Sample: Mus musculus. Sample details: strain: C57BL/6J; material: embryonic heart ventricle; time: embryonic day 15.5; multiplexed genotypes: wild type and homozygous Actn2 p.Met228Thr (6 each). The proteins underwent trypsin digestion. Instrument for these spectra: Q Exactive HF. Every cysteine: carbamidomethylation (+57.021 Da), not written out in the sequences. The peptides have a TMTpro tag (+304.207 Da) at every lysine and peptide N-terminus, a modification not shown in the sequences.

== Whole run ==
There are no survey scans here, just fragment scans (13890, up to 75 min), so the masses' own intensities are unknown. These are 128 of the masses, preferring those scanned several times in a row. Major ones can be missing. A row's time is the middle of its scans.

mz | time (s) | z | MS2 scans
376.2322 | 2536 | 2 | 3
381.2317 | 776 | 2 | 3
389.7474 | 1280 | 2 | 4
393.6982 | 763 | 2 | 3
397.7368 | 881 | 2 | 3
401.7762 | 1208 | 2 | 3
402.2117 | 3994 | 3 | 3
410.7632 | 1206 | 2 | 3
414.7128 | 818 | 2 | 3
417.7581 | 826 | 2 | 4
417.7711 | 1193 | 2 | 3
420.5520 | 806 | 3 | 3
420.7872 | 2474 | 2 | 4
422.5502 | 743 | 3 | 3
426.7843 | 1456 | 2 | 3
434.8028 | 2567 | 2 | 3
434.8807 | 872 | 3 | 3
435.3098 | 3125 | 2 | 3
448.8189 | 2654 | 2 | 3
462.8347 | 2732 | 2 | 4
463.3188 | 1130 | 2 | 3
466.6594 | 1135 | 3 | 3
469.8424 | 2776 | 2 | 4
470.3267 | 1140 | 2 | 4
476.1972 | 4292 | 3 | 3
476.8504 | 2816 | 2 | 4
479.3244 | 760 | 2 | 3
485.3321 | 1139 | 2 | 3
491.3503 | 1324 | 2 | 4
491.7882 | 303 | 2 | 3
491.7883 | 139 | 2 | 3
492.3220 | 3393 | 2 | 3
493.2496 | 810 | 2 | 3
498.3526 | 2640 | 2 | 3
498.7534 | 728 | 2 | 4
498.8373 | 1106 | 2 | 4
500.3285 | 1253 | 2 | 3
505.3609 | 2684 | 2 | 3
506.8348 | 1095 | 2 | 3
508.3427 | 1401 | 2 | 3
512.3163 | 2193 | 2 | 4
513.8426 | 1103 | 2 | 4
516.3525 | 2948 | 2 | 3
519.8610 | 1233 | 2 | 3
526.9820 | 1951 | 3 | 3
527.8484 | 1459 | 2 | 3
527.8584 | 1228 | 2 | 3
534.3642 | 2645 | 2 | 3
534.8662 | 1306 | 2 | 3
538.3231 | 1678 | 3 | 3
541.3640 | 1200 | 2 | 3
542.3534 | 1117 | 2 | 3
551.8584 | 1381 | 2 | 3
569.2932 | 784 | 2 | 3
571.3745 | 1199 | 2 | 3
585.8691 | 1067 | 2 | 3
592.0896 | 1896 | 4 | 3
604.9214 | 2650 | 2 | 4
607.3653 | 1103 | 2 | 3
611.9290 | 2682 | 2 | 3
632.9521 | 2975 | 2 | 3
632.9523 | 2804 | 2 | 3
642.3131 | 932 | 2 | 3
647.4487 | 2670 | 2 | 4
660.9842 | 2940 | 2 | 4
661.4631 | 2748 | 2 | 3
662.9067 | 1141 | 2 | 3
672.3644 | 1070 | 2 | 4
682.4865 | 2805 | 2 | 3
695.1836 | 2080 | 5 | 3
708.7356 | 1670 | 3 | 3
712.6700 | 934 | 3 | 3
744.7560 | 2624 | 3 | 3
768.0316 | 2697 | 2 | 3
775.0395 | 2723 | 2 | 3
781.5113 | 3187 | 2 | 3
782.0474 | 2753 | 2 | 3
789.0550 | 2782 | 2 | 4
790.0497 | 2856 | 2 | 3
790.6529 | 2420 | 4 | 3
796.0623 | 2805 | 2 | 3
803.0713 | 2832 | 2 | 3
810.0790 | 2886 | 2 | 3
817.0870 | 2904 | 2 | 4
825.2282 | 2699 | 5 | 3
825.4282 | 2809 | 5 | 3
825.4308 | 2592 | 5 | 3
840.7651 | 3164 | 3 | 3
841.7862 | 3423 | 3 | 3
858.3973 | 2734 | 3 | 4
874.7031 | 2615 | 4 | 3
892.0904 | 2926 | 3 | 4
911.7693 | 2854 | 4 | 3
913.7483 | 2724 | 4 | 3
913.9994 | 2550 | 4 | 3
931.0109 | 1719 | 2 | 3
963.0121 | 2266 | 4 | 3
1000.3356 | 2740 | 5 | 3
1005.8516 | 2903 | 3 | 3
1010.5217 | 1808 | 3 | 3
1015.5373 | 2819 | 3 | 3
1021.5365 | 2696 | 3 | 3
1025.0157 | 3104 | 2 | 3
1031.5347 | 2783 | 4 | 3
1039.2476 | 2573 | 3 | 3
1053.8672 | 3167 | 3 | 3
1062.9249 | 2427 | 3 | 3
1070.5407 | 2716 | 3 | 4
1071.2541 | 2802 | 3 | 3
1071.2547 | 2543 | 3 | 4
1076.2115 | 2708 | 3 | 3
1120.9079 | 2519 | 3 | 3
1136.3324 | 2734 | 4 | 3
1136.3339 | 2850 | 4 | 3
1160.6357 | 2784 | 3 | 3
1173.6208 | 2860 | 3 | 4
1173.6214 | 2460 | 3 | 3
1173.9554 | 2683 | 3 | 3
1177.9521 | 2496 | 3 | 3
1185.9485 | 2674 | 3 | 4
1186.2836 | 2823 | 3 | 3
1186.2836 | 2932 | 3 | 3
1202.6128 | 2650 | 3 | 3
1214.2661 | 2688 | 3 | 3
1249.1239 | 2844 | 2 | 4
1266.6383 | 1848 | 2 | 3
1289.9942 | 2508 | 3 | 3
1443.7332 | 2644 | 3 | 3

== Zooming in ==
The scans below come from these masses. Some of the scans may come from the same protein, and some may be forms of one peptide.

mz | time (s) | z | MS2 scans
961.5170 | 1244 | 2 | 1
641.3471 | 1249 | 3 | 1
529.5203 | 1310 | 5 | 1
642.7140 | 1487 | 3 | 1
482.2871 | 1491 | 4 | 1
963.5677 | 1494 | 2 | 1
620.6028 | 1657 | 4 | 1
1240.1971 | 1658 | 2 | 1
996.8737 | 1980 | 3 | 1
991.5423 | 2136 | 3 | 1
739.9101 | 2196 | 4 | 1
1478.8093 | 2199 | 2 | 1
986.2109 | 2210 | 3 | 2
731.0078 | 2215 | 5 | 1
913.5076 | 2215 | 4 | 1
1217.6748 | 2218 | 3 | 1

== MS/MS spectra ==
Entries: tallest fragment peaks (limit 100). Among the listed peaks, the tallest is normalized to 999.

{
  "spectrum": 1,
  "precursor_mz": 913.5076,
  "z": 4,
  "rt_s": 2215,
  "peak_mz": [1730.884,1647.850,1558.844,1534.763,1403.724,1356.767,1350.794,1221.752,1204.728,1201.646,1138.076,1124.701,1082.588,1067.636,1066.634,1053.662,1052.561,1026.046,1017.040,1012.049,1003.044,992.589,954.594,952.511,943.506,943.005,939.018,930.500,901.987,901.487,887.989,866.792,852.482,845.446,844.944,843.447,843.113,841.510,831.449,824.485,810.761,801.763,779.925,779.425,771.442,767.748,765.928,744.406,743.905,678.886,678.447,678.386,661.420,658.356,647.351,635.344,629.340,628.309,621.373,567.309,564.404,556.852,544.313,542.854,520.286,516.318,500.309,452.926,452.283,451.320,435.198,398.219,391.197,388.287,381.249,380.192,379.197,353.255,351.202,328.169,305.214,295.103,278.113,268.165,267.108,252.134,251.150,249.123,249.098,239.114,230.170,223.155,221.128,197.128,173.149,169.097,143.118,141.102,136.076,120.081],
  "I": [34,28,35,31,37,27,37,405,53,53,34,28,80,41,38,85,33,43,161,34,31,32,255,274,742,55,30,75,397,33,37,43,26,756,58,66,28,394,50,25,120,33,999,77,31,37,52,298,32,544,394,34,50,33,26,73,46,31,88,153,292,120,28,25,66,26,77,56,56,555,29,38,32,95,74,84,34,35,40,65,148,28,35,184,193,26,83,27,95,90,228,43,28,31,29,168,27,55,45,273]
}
ID: FDKIEDMAMLTFLHEPAVLYNLK, probability 99%
Peak labels: 120.081: immonium F, 136.076: immonium Y, 141.102: int. PA-CO, 169.097: int. PA, 221.128: int. TF-CO, 223.155: int. LH-CO, 239.114: int. HE-CO, 249.098: int. HE-H2O, 249.123: int. TF, 251.150: int. LH, 267.108: int. HE, 268.165: int. PAV, 278.113: int. YN, 305.214: whole tag, 380.192: int. LHE, 381.249: int. PAVL, 391.197: int. LYN, 398.219: int. FLH, 435.198: int. HEPA, 451.320: y1, 452.283: b1, 500.309: b3²⁺, 544.313: int. PAVLY, 556.852: b4²⁺, 564.404: y2, 567.309: b2, 621.373: b5²⁺, 658.356: int. PAVLYN, 661.420: y3-NH3, 678.447: y3, 678.886: b6²⁺, 744.406: b7²⁺, 767.748: b14³⁺, 779.925: b8²⁺, 810.761: b15³⁺, 824.485: y4-NH3, 841.510: y4, 843.113: b16³⁺, 843.447: b16³⁺+i, 845.446: b9²⁺, 866.792: b17³⁺, 901.987: b10²⁺, 943.506: b11-H2O²⁺, 952.511: b11²⁺, 954.594: y5, 1017.040: b12-H2O²⁺, 1026.046: b12²⁺, 1053.662: y6, 1082.588: b13²⁺, 1124.701: y7, 1204.728: y8-NH3, 1221.752: y8, 1350.794: y9, 1356.767: b6, 1558.844: b8

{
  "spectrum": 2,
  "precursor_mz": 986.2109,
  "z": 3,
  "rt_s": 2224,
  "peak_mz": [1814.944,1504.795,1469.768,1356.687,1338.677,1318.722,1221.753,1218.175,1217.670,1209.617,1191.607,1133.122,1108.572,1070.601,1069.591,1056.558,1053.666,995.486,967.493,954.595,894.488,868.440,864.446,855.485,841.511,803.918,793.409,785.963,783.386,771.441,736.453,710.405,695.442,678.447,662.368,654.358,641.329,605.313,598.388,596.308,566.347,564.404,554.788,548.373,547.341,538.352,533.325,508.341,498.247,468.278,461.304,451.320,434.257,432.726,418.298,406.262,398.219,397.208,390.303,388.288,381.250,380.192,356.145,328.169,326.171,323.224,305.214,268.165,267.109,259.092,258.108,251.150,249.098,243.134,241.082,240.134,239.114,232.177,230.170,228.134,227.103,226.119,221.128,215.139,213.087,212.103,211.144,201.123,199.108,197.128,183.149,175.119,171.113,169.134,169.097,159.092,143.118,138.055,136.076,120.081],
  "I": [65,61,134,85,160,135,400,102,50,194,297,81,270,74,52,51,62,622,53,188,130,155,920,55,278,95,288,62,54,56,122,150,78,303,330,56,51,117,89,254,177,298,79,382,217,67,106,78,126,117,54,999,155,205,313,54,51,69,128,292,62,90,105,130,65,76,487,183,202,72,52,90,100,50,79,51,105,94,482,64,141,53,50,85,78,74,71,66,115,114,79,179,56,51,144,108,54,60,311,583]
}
Relative to scan 1, this peptide measures about 694.39 Da lighter. Shared peaks include scan 1's y1, y2, y3, y4, y5, y6 and y8. Moved by the same mass: that scan's b6 to 662.368 (b3 here), b8 to 864.446 (b5 here).
ID: IEDMAMLTFLHEPAVLYNLK, probability 99%
Peak labels: 120.081: immonium F, 136.076: immonium Y, 143.118: int. AV-CO, 169.097: int. PA, 171.113: int. AV, 197.128: int. LT-H2O, 199.108: int. EP-CO, 215.139: int. LT, 227.103: int. EP, 228.134: int. NL, 239.114: int. HE-CO, 249.098: int. HE-H2O, 251.150: int. LH, 267.109: int. HE, 268.165: int. PAV, 305.214: whole tag, 380.192: int. LHE, 381.250: int. PAVL, 390.303: a1, 397.208: int. EPAV, 398.219: int. FLH, 418.298: b1, 451.320: y1, 547.341: b2, 564.404: y2, 662.368: b3, 678.447: y3, 793.409: b4, 803.918: b11²⁺, 841.511: y4, 864.446: b5, 868.440: b12²⁺, 954.595: y5, 967.493: a6, 995.486: b6, 1053.666: y6, 1108.572: b7, 1191.607: b8-H2O, 1209.617: b8, 1221.753: y8, 1338.677: b9-H2O, 1356.687: b9, 1469.768: b10

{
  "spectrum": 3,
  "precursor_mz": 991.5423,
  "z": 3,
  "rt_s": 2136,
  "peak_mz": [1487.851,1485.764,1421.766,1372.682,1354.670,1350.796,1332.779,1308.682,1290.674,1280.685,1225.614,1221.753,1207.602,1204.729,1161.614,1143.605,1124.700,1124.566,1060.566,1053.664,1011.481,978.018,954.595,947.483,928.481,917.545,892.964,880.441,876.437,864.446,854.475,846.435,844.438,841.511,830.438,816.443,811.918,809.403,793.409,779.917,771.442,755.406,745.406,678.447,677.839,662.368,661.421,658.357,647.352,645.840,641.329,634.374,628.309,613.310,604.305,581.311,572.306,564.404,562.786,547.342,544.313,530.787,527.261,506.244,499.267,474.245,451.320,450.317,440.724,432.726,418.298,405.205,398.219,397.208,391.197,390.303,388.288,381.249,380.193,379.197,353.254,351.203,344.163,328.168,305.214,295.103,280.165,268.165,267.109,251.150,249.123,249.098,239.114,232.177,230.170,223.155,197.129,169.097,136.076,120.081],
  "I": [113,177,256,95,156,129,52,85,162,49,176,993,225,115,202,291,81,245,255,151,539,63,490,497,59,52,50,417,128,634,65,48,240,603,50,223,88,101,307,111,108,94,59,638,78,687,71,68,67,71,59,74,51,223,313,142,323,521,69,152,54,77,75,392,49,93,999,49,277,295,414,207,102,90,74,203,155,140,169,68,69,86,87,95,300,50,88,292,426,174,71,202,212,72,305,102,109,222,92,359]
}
Compared with scan 2, this peptide measures about 15.99 Da heavier. The peaks in common include that scan's b5, y1, y2, y3, y4, y5, y6 and y8. Moved by the same mass: that scan's b6 to 1011.481, b7 to 1124.566, b8 to 1225.614, b9 to 1372.682, b10 to 1485.764.
ID: IEDMAM[+15.9949]LTFLHEPAVLYNLK, probability 70% / IEDM[+15.9949]AMLTFLHEPAVLYNLK, probability 25%
The doubt is over which residue is modified.
Peak labels under the best match: 120.081: immonium F, 136.076: immonium Y, 169.097: int. PA, 223.155: int. LH-CO, 239.114: int. HE-CO, 249.098: int. HE-H2O, 249.123: int. TF, 251.150: int. LH, 267.109: int. HE, 268.165: int. PAV, 305.214: whole tag, 380.193: int. LHE, 381.249: int. PAVL, 390.303: a1, 391.197: int. LYN, 397.208: int. EPAV, 398.219: int. FLH, 418.298: b1, 451.320: y1, 499.267: int. TFLH, 527.261: int. FLHE, 544.313: int. PAVLY, 547.342: b2, 564.404: y2, 634.374: a3, 658.357: int. PAVLYN, 661.421: y3-NH3, 662.368: b3, 678.447: y3, 793.409: b4, 811.918: b11²⁺, 841.511: y4, 846.435: b5-H2O, 864.446: b5, 876.437: b12²⁺, 947.483: b6-CH4SO, 954.595: y5, 1011.481: b6, 1053.664: y6, 1060.566: b7-CH4SO, 1124.566: b7, 1124.700: y7, 1161.614: b8-CH4SO, 1204.729: y8-NH3, 1207.602: b8-H2O, 1221.753: y8, 1225.614: b8, 1308.682: b9-CH4SO, 1332.779: y9-H2O, 1350.796: y9, 1354.670: b9-H2O, 1372.682: b9, 1421.766: b10-CH4SO, 1485.764: b10, 1487.851: y10

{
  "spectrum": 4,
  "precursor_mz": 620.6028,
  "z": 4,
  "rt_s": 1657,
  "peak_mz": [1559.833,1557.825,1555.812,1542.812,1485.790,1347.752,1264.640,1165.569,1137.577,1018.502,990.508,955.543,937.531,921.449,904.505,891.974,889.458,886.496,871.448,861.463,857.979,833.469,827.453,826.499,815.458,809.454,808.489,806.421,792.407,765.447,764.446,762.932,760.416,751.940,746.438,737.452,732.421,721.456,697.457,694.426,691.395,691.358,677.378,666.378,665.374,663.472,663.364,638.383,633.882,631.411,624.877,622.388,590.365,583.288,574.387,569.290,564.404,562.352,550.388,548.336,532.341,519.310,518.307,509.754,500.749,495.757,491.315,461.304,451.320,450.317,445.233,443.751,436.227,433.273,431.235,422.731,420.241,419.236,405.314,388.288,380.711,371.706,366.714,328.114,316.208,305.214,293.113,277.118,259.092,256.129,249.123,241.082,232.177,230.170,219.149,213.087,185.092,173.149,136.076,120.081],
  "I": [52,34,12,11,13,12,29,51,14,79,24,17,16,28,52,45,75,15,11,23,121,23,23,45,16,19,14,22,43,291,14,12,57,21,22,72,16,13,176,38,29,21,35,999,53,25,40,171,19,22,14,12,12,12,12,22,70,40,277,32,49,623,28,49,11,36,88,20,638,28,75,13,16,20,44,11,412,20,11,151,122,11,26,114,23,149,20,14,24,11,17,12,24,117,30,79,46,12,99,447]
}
ID: DVFVPDDKEEFVK, probability 99%
Peak labels: 120.081: immonium F, 185.092: int. PD-CO, 213.087: int. PD, 241.082: int. EE-H2O, 249.123: int. EF-CO, 259.092: int. EE, 277.118: int. EF, 305.214: whole tag, 328.114: int. PDD, 420.241: b1, 451.320: y1, 491.315: a2, 519.310: b2, 548.336: int. DK, 550.388: y2, 562.352: int. KE, 638.383: a3, 663.364: int. DDK, 666.378: b3, 677.378: int. DKE, 691.395: int. KEE, 694.426: y6²⁺, 697.457: y3, 737.452: a4, 751.940: y7²⁺, 760.416: int. PDDK, 762.932: b8²⁺, 765.447: b4, 792.407: int. DDKE, 806.421: int. DKEE, 808.489: y4-H2O, 809.454: y8²⁺, 826.499: y4, 827.453: b9²⁺, 857.979: y9²⁺, 889.458: int. PDDKE, 891.974: b10²⁺, 937.531: y5-H2O, 955.543: y5, 1018.502: int. PDDKEE
Apparently also in the isolation window: QVVDSAYEVIK, 3+, precursor 620.36. Ions: 532.341: b2, 564.404: y2, 631.411: b3, 663.472: y3, 746.438: b4, 833.469: b5, 904.505: b6

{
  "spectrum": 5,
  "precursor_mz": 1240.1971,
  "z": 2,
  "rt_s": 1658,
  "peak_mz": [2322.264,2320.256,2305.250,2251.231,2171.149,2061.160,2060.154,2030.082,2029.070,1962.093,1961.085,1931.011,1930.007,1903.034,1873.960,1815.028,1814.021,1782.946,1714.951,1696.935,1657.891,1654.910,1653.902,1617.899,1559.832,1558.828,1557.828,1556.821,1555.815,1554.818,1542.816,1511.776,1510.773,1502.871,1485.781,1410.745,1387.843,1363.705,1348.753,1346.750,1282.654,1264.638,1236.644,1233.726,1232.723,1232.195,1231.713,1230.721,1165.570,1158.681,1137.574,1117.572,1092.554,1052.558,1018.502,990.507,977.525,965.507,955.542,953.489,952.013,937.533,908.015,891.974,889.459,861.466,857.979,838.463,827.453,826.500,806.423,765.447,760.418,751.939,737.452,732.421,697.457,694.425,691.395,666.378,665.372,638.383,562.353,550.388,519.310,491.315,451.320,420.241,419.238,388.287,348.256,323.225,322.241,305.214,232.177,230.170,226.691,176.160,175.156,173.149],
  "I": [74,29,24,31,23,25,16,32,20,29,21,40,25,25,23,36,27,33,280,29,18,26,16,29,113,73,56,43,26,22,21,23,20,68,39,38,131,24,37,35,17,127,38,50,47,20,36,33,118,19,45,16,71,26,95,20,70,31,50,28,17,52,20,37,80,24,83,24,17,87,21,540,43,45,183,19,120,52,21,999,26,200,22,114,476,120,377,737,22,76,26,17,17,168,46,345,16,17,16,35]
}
The same neutral mass as scan 4, in a different charge state and at about the same time. The peaks in common include scan 4's y1, y2, y3, y4, y5, y6²⁺, y7²⁺ and y9²⁺.
ID: DVFVPDDKEEFVK, probability 99%
Peak labels: 305.214: whole tag, 420.241: b1, 451.320: y1, 491.315: a2, 519.310: b2, 550.388: y2, 562.353: int. KE, 638.383: a3, 666.378: b3, 691.395: int. KEE, 694.425: y6²⁺, 697.457: y3, 737.452: a4, 751.939: y7²⁺, 760.418: int. PDDK, 765.447: b4, 806.423: int. DKEE, 826.500: y4, 827.453: b9²⁺, 838.463: int. KEEF, 857.979: y9²⁺, 889.459: int. PDDKE, 891.974: b10²⁺, 937.533: y5-H2O, 955.542: y5, 965.507: b11²⁺, 977.525: b6, 1018.502: int. PDDKEE, 1092.554: b7, 1387.843: y6, 1502.871: y7, 1617.899: y8, 1653.902: b9, 1654.910: b9+i, 1696.935: y9-H2O, 1714.951: y9, 1782.946: b10, 1814.021: y10, 1815.028: y10+i, 1930.007: b11, 1931.011: b11+i, 1961.085: y11, 1962.093: y11+i, 2029.070: b12, 2030.082: b12+i, 2060.154: y12, 2061.160: y12+i

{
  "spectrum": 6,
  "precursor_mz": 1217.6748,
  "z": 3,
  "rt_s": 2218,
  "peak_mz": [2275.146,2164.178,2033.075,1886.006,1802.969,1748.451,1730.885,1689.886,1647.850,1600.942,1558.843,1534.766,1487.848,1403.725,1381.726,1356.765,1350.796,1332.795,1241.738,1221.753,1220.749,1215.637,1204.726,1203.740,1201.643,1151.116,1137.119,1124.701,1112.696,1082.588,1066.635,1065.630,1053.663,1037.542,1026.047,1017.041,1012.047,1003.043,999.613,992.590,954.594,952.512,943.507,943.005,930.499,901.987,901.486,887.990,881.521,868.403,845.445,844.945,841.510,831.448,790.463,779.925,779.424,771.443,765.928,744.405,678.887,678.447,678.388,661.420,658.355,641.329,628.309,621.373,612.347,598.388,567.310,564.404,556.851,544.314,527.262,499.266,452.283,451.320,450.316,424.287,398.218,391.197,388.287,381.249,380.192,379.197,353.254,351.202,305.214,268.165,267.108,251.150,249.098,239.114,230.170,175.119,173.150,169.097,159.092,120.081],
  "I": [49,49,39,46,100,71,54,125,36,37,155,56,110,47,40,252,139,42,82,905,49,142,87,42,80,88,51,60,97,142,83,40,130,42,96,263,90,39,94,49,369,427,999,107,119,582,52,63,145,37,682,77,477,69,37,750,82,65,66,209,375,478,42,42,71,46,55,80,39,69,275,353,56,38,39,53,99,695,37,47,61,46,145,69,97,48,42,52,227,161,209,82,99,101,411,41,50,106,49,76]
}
The same neutral mass as scan 1, at another charge and at about the same time. The peaks in common include that scan's y2, y3, y4, y5, y6, y7, y8 and y9.
ID: FDKIEDMAMLTFLHEPAVLYNLK, probability 99%
Peak labels: 120.081: immonium F, 169.097: int. PA, 239.114: int. HE-CO, 249.098: int. HE-H2O, 251.150: int. LH, 267.108: int. HE, 268.165: int. PAV, 305.214: whole tag, 380.192: int. LHE, 381.249: int. PAVL, 391.197: int. LYN, 398.218: int. FLH, 424.287: a1, 451.320: y1, 452.283: b1, 499.266: int. TFLH, 527.262: int. FLHE, 544.314: int. PAVLY, 556.851: b4²⁺, 564.404: y2, 567.310: b2, 621.373: b5²⁺, 658.355: int. PAVLYN, 661.420: y3-NH3, 678.447: y3, 678.887: b6²⁺, 744.405: b7²⁺, 779.925: b8²⁺, 790.463: int. DKIE, 841.510: y4, 845.445: b9²⁺, 901.987: b10²⁺, 943.507: b11-H2O²⁺, 952.512: b11²⁺, 954.594: y5, 999.613: b3, 1017.041: b12-H2O²⁺, 1026.047: b12²⁺, 1053.663: y6, 1082.588: b13²⁺, 1112.696: b4, 1124.701: y7, 1151.116: b14²⁺, 1204.726: y8-NH3, 1215.637: b15²⁺, 1221.753: y8, 1241.738: b5, 1332.795: y9-H2O, 1350.796: y9, 1356.765: b6, 1487.848: y10, 1558.843: b8, 1600.942: y11, 1689.886: b9, 1802.969: b10, 1886.006: b11-H2O, 2033.075: b12-H2O, 2164.178: b13

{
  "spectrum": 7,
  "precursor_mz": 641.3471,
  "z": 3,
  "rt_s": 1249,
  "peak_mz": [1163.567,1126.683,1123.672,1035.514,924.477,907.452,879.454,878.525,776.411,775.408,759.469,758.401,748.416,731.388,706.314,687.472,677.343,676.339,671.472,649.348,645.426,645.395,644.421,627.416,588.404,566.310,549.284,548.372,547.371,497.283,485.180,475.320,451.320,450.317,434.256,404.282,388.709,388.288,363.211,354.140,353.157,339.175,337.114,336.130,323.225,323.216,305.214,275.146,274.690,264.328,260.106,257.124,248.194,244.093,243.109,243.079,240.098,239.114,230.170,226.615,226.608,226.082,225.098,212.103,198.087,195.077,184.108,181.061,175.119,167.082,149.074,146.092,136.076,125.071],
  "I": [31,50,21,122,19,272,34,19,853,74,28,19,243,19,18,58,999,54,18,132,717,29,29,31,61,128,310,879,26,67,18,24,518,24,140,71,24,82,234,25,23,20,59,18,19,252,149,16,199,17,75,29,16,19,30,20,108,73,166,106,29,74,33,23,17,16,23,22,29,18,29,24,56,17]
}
ID: EDQVMQQNPPK, probability 99%
Peak labels: 184.108: int. NP-CO, 212.103: int. NP, 243.109: int. QN, 244.093: int. DQ, 257.124: int. QQ, 260.106: int. MQ, 274.690: y2²⁺, 305.214: whole tag, 323.216: y3²⁺, 434.256: b1, 451.320: y1, 548.372: y2, 549.284: b2, 627.416: y3-H2O, 645.426: y3, 649.348: a3, 677.343: b3, 748.416: a4, 758.401: b4-H2O, 759.469: y4, 776.411: b4, 879.454: a5, 907.452: b5, 1035.514: b6, 1163.567: b7

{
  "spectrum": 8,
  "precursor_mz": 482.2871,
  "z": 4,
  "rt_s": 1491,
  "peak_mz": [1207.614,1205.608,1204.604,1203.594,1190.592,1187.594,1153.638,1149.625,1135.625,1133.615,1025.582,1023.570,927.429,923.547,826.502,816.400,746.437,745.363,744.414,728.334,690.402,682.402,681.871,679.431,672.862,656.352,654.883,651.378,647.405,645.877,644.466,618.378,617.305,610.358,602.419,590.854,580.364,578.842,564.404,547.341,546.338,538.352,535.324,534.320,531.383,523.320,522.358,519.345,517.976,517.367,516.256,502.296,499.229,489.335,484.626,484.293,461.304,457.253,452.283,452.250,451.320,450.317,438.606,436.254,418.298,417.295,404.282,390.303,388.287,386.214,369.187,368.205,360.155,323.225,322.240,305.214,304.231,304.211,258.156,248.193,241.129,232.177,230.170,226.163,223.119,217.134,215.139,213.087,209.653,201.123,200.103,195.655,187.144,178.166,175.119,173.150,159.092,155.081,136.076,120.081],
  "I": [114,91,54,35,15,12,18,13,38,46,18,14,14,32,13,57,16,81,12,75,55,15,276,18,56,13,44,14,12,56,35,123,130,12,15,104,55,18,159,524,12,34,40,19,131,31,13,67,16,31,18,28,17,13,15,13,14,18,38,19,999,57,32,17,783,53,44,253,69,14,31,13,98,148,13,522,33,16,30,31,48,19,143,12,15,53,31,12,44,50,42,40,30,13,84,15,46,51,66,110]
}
ID: LEAQTRPFDLK, probability 99%
Peak labels: 120.081: immonium F, 200.103: int. AQ, 226.163: y1²⁺, 258.156: int. TR, 305.214: whole tag, 360.155: int. PFD, 368.205: int. QTR-H2O, 386.214: int. QTR, 390.303: a1, 418.298: b1, 451.320: y1, 457.253: int. AQTR, 502.296: b6²⁺, 516.256: int. RPFD, 519.345: a2, 547.341: b2, 564.404: y2, 590.854: y7²⁺, 618.378: b3, 645.877: y8-H2O²⁺, 654.883: y8²⁺, 672.862: b9-H2O²⁺, 679.431: y3, 681.871: b9²⁺, 690.402: y9²⁺, 746.437: b4, 826.502: y4, 923.547: y5

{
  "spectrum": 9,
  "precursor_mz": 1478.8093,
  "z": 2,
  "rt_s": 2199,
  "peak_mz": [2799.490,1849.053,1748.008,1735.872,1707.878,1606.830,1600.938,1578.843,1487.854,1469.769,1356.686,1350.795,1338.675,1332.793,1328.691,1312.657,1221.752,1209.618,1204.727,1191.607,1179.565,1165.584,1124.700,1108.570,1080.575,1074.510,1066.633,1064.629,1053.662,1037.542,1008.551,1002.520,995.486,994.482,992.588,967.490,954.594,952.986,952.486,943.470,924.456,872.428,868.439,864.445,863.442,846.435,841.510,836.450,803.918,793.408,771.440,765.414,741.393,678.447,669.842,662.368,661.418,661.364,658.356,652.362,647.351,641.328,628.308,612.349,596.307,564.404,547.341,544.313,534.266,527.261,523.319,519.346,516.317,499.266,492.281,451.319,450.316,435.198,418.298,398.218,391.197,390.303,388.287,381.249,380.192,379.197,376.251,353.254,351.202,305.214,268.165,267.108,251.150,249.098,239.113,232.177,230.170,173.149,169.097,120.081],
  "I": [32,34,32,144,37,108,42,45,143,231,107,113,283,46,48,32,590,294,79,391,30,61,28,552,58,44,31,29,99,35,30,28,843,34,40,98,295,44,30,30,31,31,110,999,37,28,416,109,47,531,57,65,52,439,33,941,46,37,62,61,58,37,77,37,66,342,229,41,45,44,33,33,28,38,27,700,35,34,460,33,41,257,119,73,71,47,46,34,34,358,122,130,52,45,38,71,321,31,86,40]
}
Same neutral mass as scan 2, at another charge and at about the same time. The peaks in common include that scan's b12²⁺, y1, y2, y3, y4, y5, y6 and y8.
ID: IEDMAMLTFLHEPAVLYNLK, probability 99%
Peak labels: 120.081: immonium F, 169.097: int. PA, 239.113: int. HE-CO, 249.098: int. HE-H2O, 251.150: int. LH, 267.108: int. HE, 268.165: int. PAV, 305.214: whole tag, 380.192: int. LHE, 381.249: int. PAVL, 390.303: a1, 391.197: int. LYN, 398.218: int. FLH, 418.298: b1, 435.198: int. HEPA, 451.319: y1, 499.266: int. TFLH, 519.346: a2, 527.261: int. FLHE, 544.313: int. PAVLY, 547.341: b2, 564.404: y2, 658.356: int. PAVLYN, 661.418: y3-NH3, 662.368: b3, 678.447: y3, 765.414: a4, 793.408: b4, 803.918: b11²⁺, 836.450: a5, 841.510: y4, 846.435: b5-H2O, 864.445: b5, 868.439: b12²⁺, 952.486: b14²⁺, 952.986: b14²⁺+i, 954.594: y5, 967.490: a6, 995.486: b6, 1053.662: y6, 1080.575: a7, 1108.570: b7, 1124.700: y7, 1191.607: b8-H2O, 1204.727: y8-NH3, 1209.618: b8, 1221.752: y8, 1328.691: a9, 1332.793: y9-H2O, 1338.675: b9-H2O, 1350.795: y9, 1356.686: b9, 1469.769: b10, 1487.854: y10, 1578.843: a11, 1600.938: y11, 1606.830: b11, 1707.878: a12, 1735.872: b12, 1748.008: y12, 1849.053: y13

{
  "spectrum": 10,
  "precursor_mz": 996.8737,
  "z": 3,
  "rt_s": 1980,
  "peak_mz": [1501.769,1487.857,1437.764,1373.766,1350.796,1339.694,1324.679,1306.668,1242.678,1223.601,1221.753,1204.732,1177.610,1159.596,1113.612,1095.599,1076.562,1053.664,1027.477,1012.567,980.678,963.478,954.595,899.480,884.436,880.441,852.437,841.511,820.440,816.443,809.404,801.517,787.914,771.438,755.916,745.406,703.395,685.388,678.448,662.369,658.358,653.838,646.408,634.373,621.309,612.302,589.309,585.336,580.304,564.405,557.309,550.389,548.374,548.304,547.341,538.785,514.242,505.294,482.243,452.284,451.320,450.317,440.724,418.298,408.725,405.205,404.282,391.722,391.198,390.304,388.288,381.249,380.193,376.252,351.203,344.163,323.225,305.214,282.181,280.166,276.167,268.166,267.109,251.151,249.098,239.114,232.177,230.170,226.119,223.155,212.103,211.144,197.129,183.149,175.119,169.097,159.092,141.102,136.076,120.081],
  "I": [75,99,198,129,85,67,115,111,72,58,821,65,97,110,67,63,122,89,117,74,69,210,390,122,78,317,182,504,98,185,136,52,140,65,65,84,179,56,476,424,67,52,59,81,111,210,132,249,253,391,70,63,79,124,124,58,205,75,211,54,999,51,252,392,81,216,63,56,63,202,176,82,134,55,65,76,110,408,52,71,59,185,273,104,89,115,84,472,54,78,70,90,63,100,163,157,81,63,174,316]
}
Compared with scan 2, the neutral mass is about 31.99 Da heavier. Shared peaks include scan 2's b3, y1, y2, y3, y4, y5, y6 and y8. Moved by the same mass, divided by the ion's charge: scan 2's b6 to 1027.477, b10 to 1501.769, b12²⁺ to 884.436.
ID: IEDM[+15.9949]AM[+15.9949]LTFLHEPAVLYNLK, probability 99%
Peak labels: 120.081: immonium F, 136.076: immonium Y, 141.102: int. PA-CO, 169.097: int. PA, 223.155: int. LH-CO, 239.114: int. HE-CO, 249.098: int. HE-H2O, 251.151: int. LH, 267.109: int. HE, 268.166: int. PAV, 305.214: whole tag, 380.193: int. LHE, 381.249: int. PAVL, 390.304: a1, 391.198: int. LYN, 418.298: b1, 451.320: y1, 547.341: b2, 564.405: y2, 634.373: a3, 658.358: int. PAVLYN, 662.369: b3, 678.448: y3, 745.406: b4-CH4SO, 809.404: b4, 816.443: b5-CH4SO, 841.511: y4, 880.441: b5, 884.436: b12²⁺, 954.595: y5, 963.478: b6-CH4SO, 1027.477: b6, 1053.664: y6, 1076.562: b7-CH4SO, 1177.610: b8-CH4SO, 1204.732: y8-NH3, 1221.753: y8, 1223.601: b8-H2O, 1324.679: b9-CH4SO, 1350.796: y9, 1437.764: b10-CH4SO, 1487.857: y10, 1501.769: b10

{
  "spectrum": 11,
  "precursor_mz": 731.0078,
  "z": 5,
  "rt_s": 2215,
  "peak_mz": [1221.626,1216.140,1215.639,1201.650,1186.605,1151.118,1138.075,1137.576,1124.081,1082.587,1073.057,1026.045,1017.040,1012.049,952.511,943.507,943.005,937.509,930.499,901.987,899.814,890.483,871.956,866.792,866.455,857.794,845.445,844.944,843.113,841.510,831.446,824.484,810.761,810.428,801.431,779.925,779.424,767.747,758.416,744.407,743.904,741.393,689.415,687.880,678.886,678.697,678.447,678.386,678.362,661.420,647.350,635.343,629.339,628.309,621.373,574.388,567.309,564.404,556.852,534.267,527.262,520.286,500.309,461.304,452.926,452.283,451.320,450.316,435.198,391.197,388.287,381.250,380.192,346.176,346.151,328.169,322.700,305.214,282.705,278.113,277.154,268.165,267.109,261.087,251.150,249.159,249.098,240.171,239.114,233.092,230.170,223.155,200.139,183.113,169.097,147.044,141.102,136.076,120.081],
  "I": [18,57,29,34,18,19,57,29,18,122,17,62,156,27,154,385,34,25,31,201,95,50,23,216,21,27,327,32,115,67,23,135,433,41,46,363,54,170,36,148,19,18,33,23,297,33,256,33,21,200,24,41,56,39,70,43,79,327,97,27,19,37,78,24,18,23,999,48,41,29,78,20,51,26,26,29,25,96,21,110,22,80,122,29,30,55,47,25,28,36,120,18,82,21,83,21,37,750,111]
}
The same neutral mass as scan 6, at another charge and at about the same time. Recurring here: scan 6's b12²⁺, b13²⁺, b14²⁺, b15²⁺, y1, y2, y3 and y4.
ID: FDKIEDMAMLTFLHEPAVLYNLK, probability 99%
Peak labels: 120.081: immonium F, 136.076: immonium Y, 141.102: int. PA-CO, 169.097: int. PA, 223.155: int. LH-CO, 239.114: int. HE-CO, 249.098: int. HE-H2O, 249.159: int. LY-CO, 251.150: int. LH, 267.109: int. HE, 268.165: int. PAV, 277.154: int. LY, 278.113: int. YN, 282.705: y2²⁺, 305.214: whole tag, 380.192: int. LHE, 381.250: int. PAVL, 391.197: int. LYN, 435.198: int. HEPA, 451.320: y1, 452.283: b1, 500.309: b3²⁺, 527.262: int. FLHE, 556.852: b4²⁺, 564.404: y2, 567.309: b2, 621.373: b5²⁺, 661.420: y3-NH3, 678.447: y3, 678.886: b6²⁺, 744.407: b7²⁺, 767.747: b14³⁺, 779.925: b8²⁺, 810.761: b15³⁺, 824.484: y4-NH3, 841.510: y4, 843.113: b16³⁺, 845.445: b9²⁺, 866.792: b17³⁺, 899.814: b18³⁺, 901.987: b10²⁺, 937.509: b19³⁺, 943.507: b11-H2O²⁺, 952.511: b11²⁺, 1017.040: b12-H2O²⁺, 1026.045: b12²⁺, 1082.587: b13²⁺, 1151.118: b14²⁺, 1215.639: b15²⁺, 1216.140: b15²⁺+i

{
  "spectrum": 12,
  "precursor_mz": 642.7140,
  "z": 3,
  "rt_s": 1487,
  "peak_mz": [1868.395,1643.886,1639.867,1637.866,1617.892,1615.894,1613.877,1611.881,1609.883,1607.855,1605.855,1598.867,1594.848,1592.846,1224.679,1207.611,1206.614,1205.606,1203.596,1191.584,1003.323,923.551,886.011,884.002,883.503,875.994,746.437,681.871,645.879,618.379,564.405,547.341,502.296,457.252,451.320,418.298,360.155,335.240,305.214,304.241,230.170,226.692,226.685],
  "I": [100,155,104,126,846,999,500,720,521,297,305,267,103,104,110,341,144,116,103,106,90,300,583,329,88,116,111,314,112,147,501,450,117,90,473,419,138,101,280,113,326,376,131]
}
The same neutral mass as scan 8, at another charge and at about the same time. Recurring here: scan 8's b2, b3, b4, b6²⁺, b9²⁺, y1, y2 and y5.
ID: LEAQTRPFDLK, probability 99%
Peak labels: 305.214: whole tag, 360.155: int. PFD, 418.298: b1, 451.320: y1, 457.252: int. AQTR, 502.296: b6²⁺, 547.341: b2, 564.405: y2, 618.379: b3, 645.879: y8-H2O²⁺, 681.871: b9²⁺, 746.437: b4, 923.551: y5

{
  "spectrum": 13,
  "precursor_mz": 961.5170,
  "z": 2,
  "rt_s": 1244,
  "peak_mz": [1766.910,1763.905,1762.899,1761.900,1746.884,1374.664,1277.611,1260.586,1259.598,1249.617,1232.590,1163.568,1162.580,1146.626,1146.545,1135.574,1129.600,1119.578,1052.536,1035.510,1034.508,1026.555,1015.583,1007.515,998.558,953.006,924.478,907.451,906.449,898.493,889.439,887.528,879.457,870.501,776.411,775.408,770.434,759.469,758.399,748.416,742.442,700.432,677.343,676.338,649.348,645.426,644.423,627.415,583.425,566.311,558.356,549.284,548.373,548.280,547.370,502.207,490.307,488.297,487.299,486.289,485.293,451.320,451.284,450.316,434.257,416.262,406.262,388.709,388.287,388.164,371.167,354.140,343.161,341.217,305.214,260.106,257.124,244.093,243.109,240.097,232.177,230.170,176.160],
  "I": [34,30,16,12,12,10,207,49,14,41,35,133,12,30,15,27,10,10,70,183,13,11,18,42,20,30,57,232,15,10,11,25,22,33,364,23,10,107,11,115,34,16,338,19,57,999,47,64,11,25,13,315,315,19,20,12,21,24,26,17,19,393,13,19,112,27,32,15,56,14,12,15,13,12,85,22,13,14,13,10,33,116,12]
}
Same neutral mass as scan 7, at another charge and at about the same time. Recurring here: that scan's b4, b5, b6, b7, y1, y2, y3 and y4.
ID: EDQVMQQNPPK, probability 99%
Peak labels: 243.109: int. QN, 244.093: int. DQ, 257.124: int. QQ, 260.106: int. MQ, 305.214: whole tag, 343.161: int. DQV, 371.167: int. QQN, 388.164: int. MQQ, 406.262: a1, 434.257: b1, 451.320: y1, 502.207: int. MQQN, 548.373: y2, 549.284: b2, 627.415: y3-H2O, 645.426: y3, 649.348: a3, 677.343: b3, 742.442: y4-NH3, 748.416: a4, 758.399: b4-H2O, 759.469: y4, 776.411: b4, 870.501: y5-NH3, 879.457: a5, 887.528: y5, 889.439: b5-H2O, 907.451: b5, 953.006: precursor-NH3²⁺, 998.558: y6-NH3, 1007.515: a6, 1015.583: y6, 1035.510: b6, 1129.600: y7-NH3, 1135.574: a7, 1146.545: b7-NH3, 1146.626: y7, 1163.568: b7, 1249.617: a8, 1259.598: b8-H2O, 1260.586: b8-NH3, 1277.611: b8, 1374.664: b9

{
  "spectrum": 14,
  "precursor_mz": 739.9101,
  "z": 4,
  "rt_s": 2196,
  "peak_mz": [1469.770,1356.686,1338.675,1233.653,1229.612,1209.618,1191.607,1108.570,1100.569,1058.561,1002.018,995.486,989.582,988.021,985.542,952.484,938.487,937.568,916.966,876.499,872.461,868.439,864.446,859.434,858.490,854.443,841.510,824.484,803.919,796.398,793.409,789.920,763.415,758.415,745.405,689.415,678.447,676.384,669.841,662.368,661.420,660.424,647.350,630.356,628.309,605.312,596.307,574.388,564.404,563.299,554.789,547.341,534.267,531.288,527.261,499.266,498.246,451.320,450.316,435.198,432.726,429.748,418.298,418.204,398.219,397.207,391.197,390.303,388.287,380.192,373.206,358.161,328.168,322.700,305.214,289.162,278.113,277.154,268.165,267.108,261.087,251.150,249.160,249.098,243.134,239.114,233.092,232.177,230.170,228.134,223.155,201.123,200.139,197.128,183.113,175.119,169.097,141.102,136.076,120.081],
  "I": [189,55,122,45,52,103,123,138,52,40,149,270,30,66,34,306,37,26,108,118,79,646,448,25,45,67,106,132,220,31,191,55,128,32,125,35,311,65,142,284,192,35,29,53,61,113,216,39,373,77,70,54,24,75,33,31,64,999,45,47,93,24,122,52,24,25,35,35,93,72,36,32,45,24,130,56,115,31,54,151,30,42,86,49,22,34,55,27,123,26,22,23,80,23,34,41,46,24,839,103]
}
Same neutral mass as scan 2, in a different charge state and at about the same time. The peaks in common include that scan's b9, b10, b11²⁺, b12²⁺, y1, y2, y3 and y4.
ID: IEDMAMLTFLHEPAVLYNLK, probability 99%
Peak labels: 120.081: immonium F, 136.076: immonium Y, 141.102: int. PA-CO, 169.097: int. PA, 200.139: int. NL-CO, 223.155: int. LH-CO, 228.134: int. NL, 239.114: int. HE-CO, 249.098: int. HE-H2O, 249.160: int. LY-CO, 251.150: int. LH, 267.108: int. HE, 268.165: int. PAV, 277.154: int. LY, 278.113: int. YN, 305.214: whole tag, 380.192: int. LHE, 390.303: a1, 391.197: int. LYN, 397.207: int. EPAV, 398.219: int. FLH, 418.298: b1, 435.198: int. HEPA, 451.320: y1, 499.266: int. TFLH, 527.261: int. FLHE, 547.341: b2, 564.404: y2, 661.420: y3-NH3, 662.368: b3, 678.447: y3, 793.409: b4, 803.919: b11²⁺, 824.484: y4-NH3, 841.510: y4, 859.434: b12-H2O²⁺, 864.446: b5, 868.439: b12²⁺, 916.966: b13²⁺, 937.568: y5-NH3, 952.484: b14²⁺, 995.486: b6, 1002.018: b15²⁺, 1058.561: b16²⁺, 1108.570: b7, 1191.607: b8-H2O, 1209.618: b8, 1338.675: b9-H2O, 1356.686: b9, 1469.770: b10

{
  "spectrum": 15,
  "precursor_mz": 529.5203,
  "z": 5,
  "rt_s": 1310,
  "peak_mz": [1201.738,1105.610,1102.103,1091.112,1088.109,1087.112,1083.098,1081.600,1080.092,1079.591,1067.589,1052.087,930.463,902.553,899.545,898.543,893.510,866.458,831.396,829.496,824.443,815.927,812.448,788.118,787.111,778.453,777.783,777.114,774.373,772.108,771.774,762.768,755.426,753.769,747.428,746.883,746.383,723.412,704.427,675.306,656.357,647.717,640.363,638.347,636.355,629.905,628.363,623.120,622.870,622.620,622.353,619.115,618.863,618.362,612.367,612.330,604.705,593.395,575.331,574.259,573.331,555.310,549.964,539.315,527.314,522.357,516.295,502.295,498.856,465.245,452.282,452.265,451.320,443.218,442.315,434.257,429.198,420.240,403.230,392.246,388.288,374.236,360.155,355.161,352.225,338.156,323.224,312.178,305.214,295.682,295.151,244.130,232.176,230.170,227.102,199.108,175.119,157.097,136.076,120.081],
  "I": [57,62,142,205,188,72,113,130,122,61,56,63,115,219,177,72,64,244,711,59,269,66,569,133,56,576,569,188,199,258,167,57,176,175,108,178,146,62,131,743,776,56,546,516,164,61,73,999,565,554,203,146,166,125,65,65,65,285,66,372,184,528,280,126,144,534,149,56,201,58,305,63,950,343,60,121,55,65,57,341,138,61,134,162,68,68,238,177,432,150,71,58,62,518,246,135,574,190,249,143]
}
ID: ERLEAQTRPFDLKK, probability 90%
Peak labels: 120.081: immonium F, 295.682: b2²⁺, 305.214: whole tag, 352.225: b3²⁺, 434.257: b1, 442.315: y2²⁺, 451.320: y1, 452.265: b5²⁺, 498.856: y3²⁺, 516.295: b6²⁺, 549.964: b11³⁺, 573.331: b2-NH3, 604.705: y10³⁺, 629.905: y5²⁺, 636.355: b8-NH3²⁺, 647.717: y11³⁺, 815.927: b11-NH3²⁺, 824.443: b11²⁺
Apparently also in the isolation window: SYTVGVTMMHR, 3+, precursor 529.28. Ions: 175.119: y1, 312.178: y2, 443.218: y3, 555.310: b2, 574.259: y4, 656.357: b3, 675.306: y5, 755.426: b4, 774.373: y6, 812.448: b5, 831.396: y7, 930.463: y8

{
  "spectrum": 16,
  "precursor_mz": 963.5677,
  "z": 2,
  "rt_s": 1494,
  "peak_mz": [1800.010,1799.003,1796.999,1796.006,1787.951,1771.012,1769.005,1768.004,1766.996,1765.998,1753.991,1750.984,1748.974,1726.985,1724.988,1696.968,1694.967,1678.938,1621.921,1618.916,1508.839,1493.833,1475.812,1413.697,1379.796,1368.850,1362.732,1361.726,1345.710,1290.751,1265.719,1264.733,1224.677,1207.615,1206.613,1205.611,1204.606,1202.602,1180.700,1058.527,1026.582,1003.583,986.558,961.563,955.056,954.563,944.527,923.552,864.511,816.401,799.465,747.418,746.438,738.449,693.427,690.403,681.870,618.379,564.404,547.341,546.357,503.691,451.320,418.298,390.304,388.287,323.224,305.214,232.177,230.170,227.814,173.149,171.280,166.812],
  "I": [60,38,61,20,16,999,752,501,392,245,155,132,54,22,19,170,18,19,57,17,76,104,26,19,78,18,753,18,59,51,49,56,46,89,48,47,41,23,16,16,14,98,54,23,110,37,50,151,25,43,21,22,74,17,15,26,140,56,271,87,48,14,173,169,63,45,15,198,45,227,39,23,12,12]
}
The same neutral mass as scan 12, in a different charge state and at about the same time. The peaks in common include scan 12's b1, b2, b3, b4, b9²⁺, y1, y2 and y5.
ID: LEAQTRPFDLK, probability 99%
Peak labels: 305.214: whole tag, 390.304: a1, 418.298: b1, 451.320: y1, 547.341: b2, 564.404: y2, 618.379: b3, 681.870: b9²⁺, 690.403: y9²⁺, 746.438: b4, 923.552: y5, 954.563: precursor-H2O²⁺, 955.056: precursor-NH3²⁺, 986.558: b6-NH3, 1003.583: b6, 1180.700: y7, 1290.751: y8-H2O, 1345.710: b9-NH3, 1362.732: b9, 1379.796: y9, 1475.812: b10, 1508.839: y10

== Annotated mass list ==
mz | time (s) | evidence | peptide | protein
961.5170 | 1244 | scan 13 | EDQVMQQNPPK | Myh7 (or a close relative)
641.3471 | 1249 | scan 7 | EDQVMQQNPPK | Myh7 (or a close relative)
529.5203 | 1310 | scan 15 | ERLEAQTRPFDLKK | Myh7
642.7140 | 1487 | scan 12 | LEAQTRPFDLK | Myh7
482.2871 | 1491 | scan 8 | LEAQTRPFDLK | Myh7
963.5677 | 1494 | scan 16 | LEAQTRPFDLK | Myh7
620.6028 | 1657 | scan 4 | DVFVPDDKEEFVK | Myh7
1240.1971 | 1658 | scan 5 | DVFVPDDKEEFVK | Myh7
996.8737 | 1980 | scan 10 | IEDM[+15.9949]AM[+15.9949]LTFLHEPAVLYNLK | Myh7 (or a close relative)
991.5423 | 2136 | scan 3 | IEDMAM[+15.9949]LTFLHEPAVLYNLK (site uncertain) | Myh7 (or a close relative)
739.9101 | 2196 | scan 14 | IEDMAMLTFLHEPAVLYNLK | Myh7 (or a close relative)
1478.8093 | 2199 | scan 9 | IEDMAMLTFLHEPAVLYNLK | Myh7 (or a close relative)
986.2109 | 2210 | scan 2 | IEDMAMLTFLHEPAVLYNLK | Myh7 (or a close relative)
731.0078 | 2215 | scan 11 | FDKIEDMAMLTFLHEPAVLYNLK | Myh7 (or a close relative)
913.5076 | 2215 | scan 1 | FDKIEDMAMLTFLHEPAVLYNLK | Myh7 (or a close relative)
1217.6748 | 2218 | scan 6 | FDKIEDMAMLTFLHEPAVLYNLK | Myh7 (or a close relative)

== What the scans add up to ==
- Scans 1, 2, 3, 4, 5, 6, 7, 8, 9, 10, 11, 12, 13, 14, 15 and 16: 6 peptides of Myosin-7 (Myh7, Q91Z83). These scans cover residues 22-48 and 73-106 of its 1935 residues. 3 of the peptides could also come from a close relative.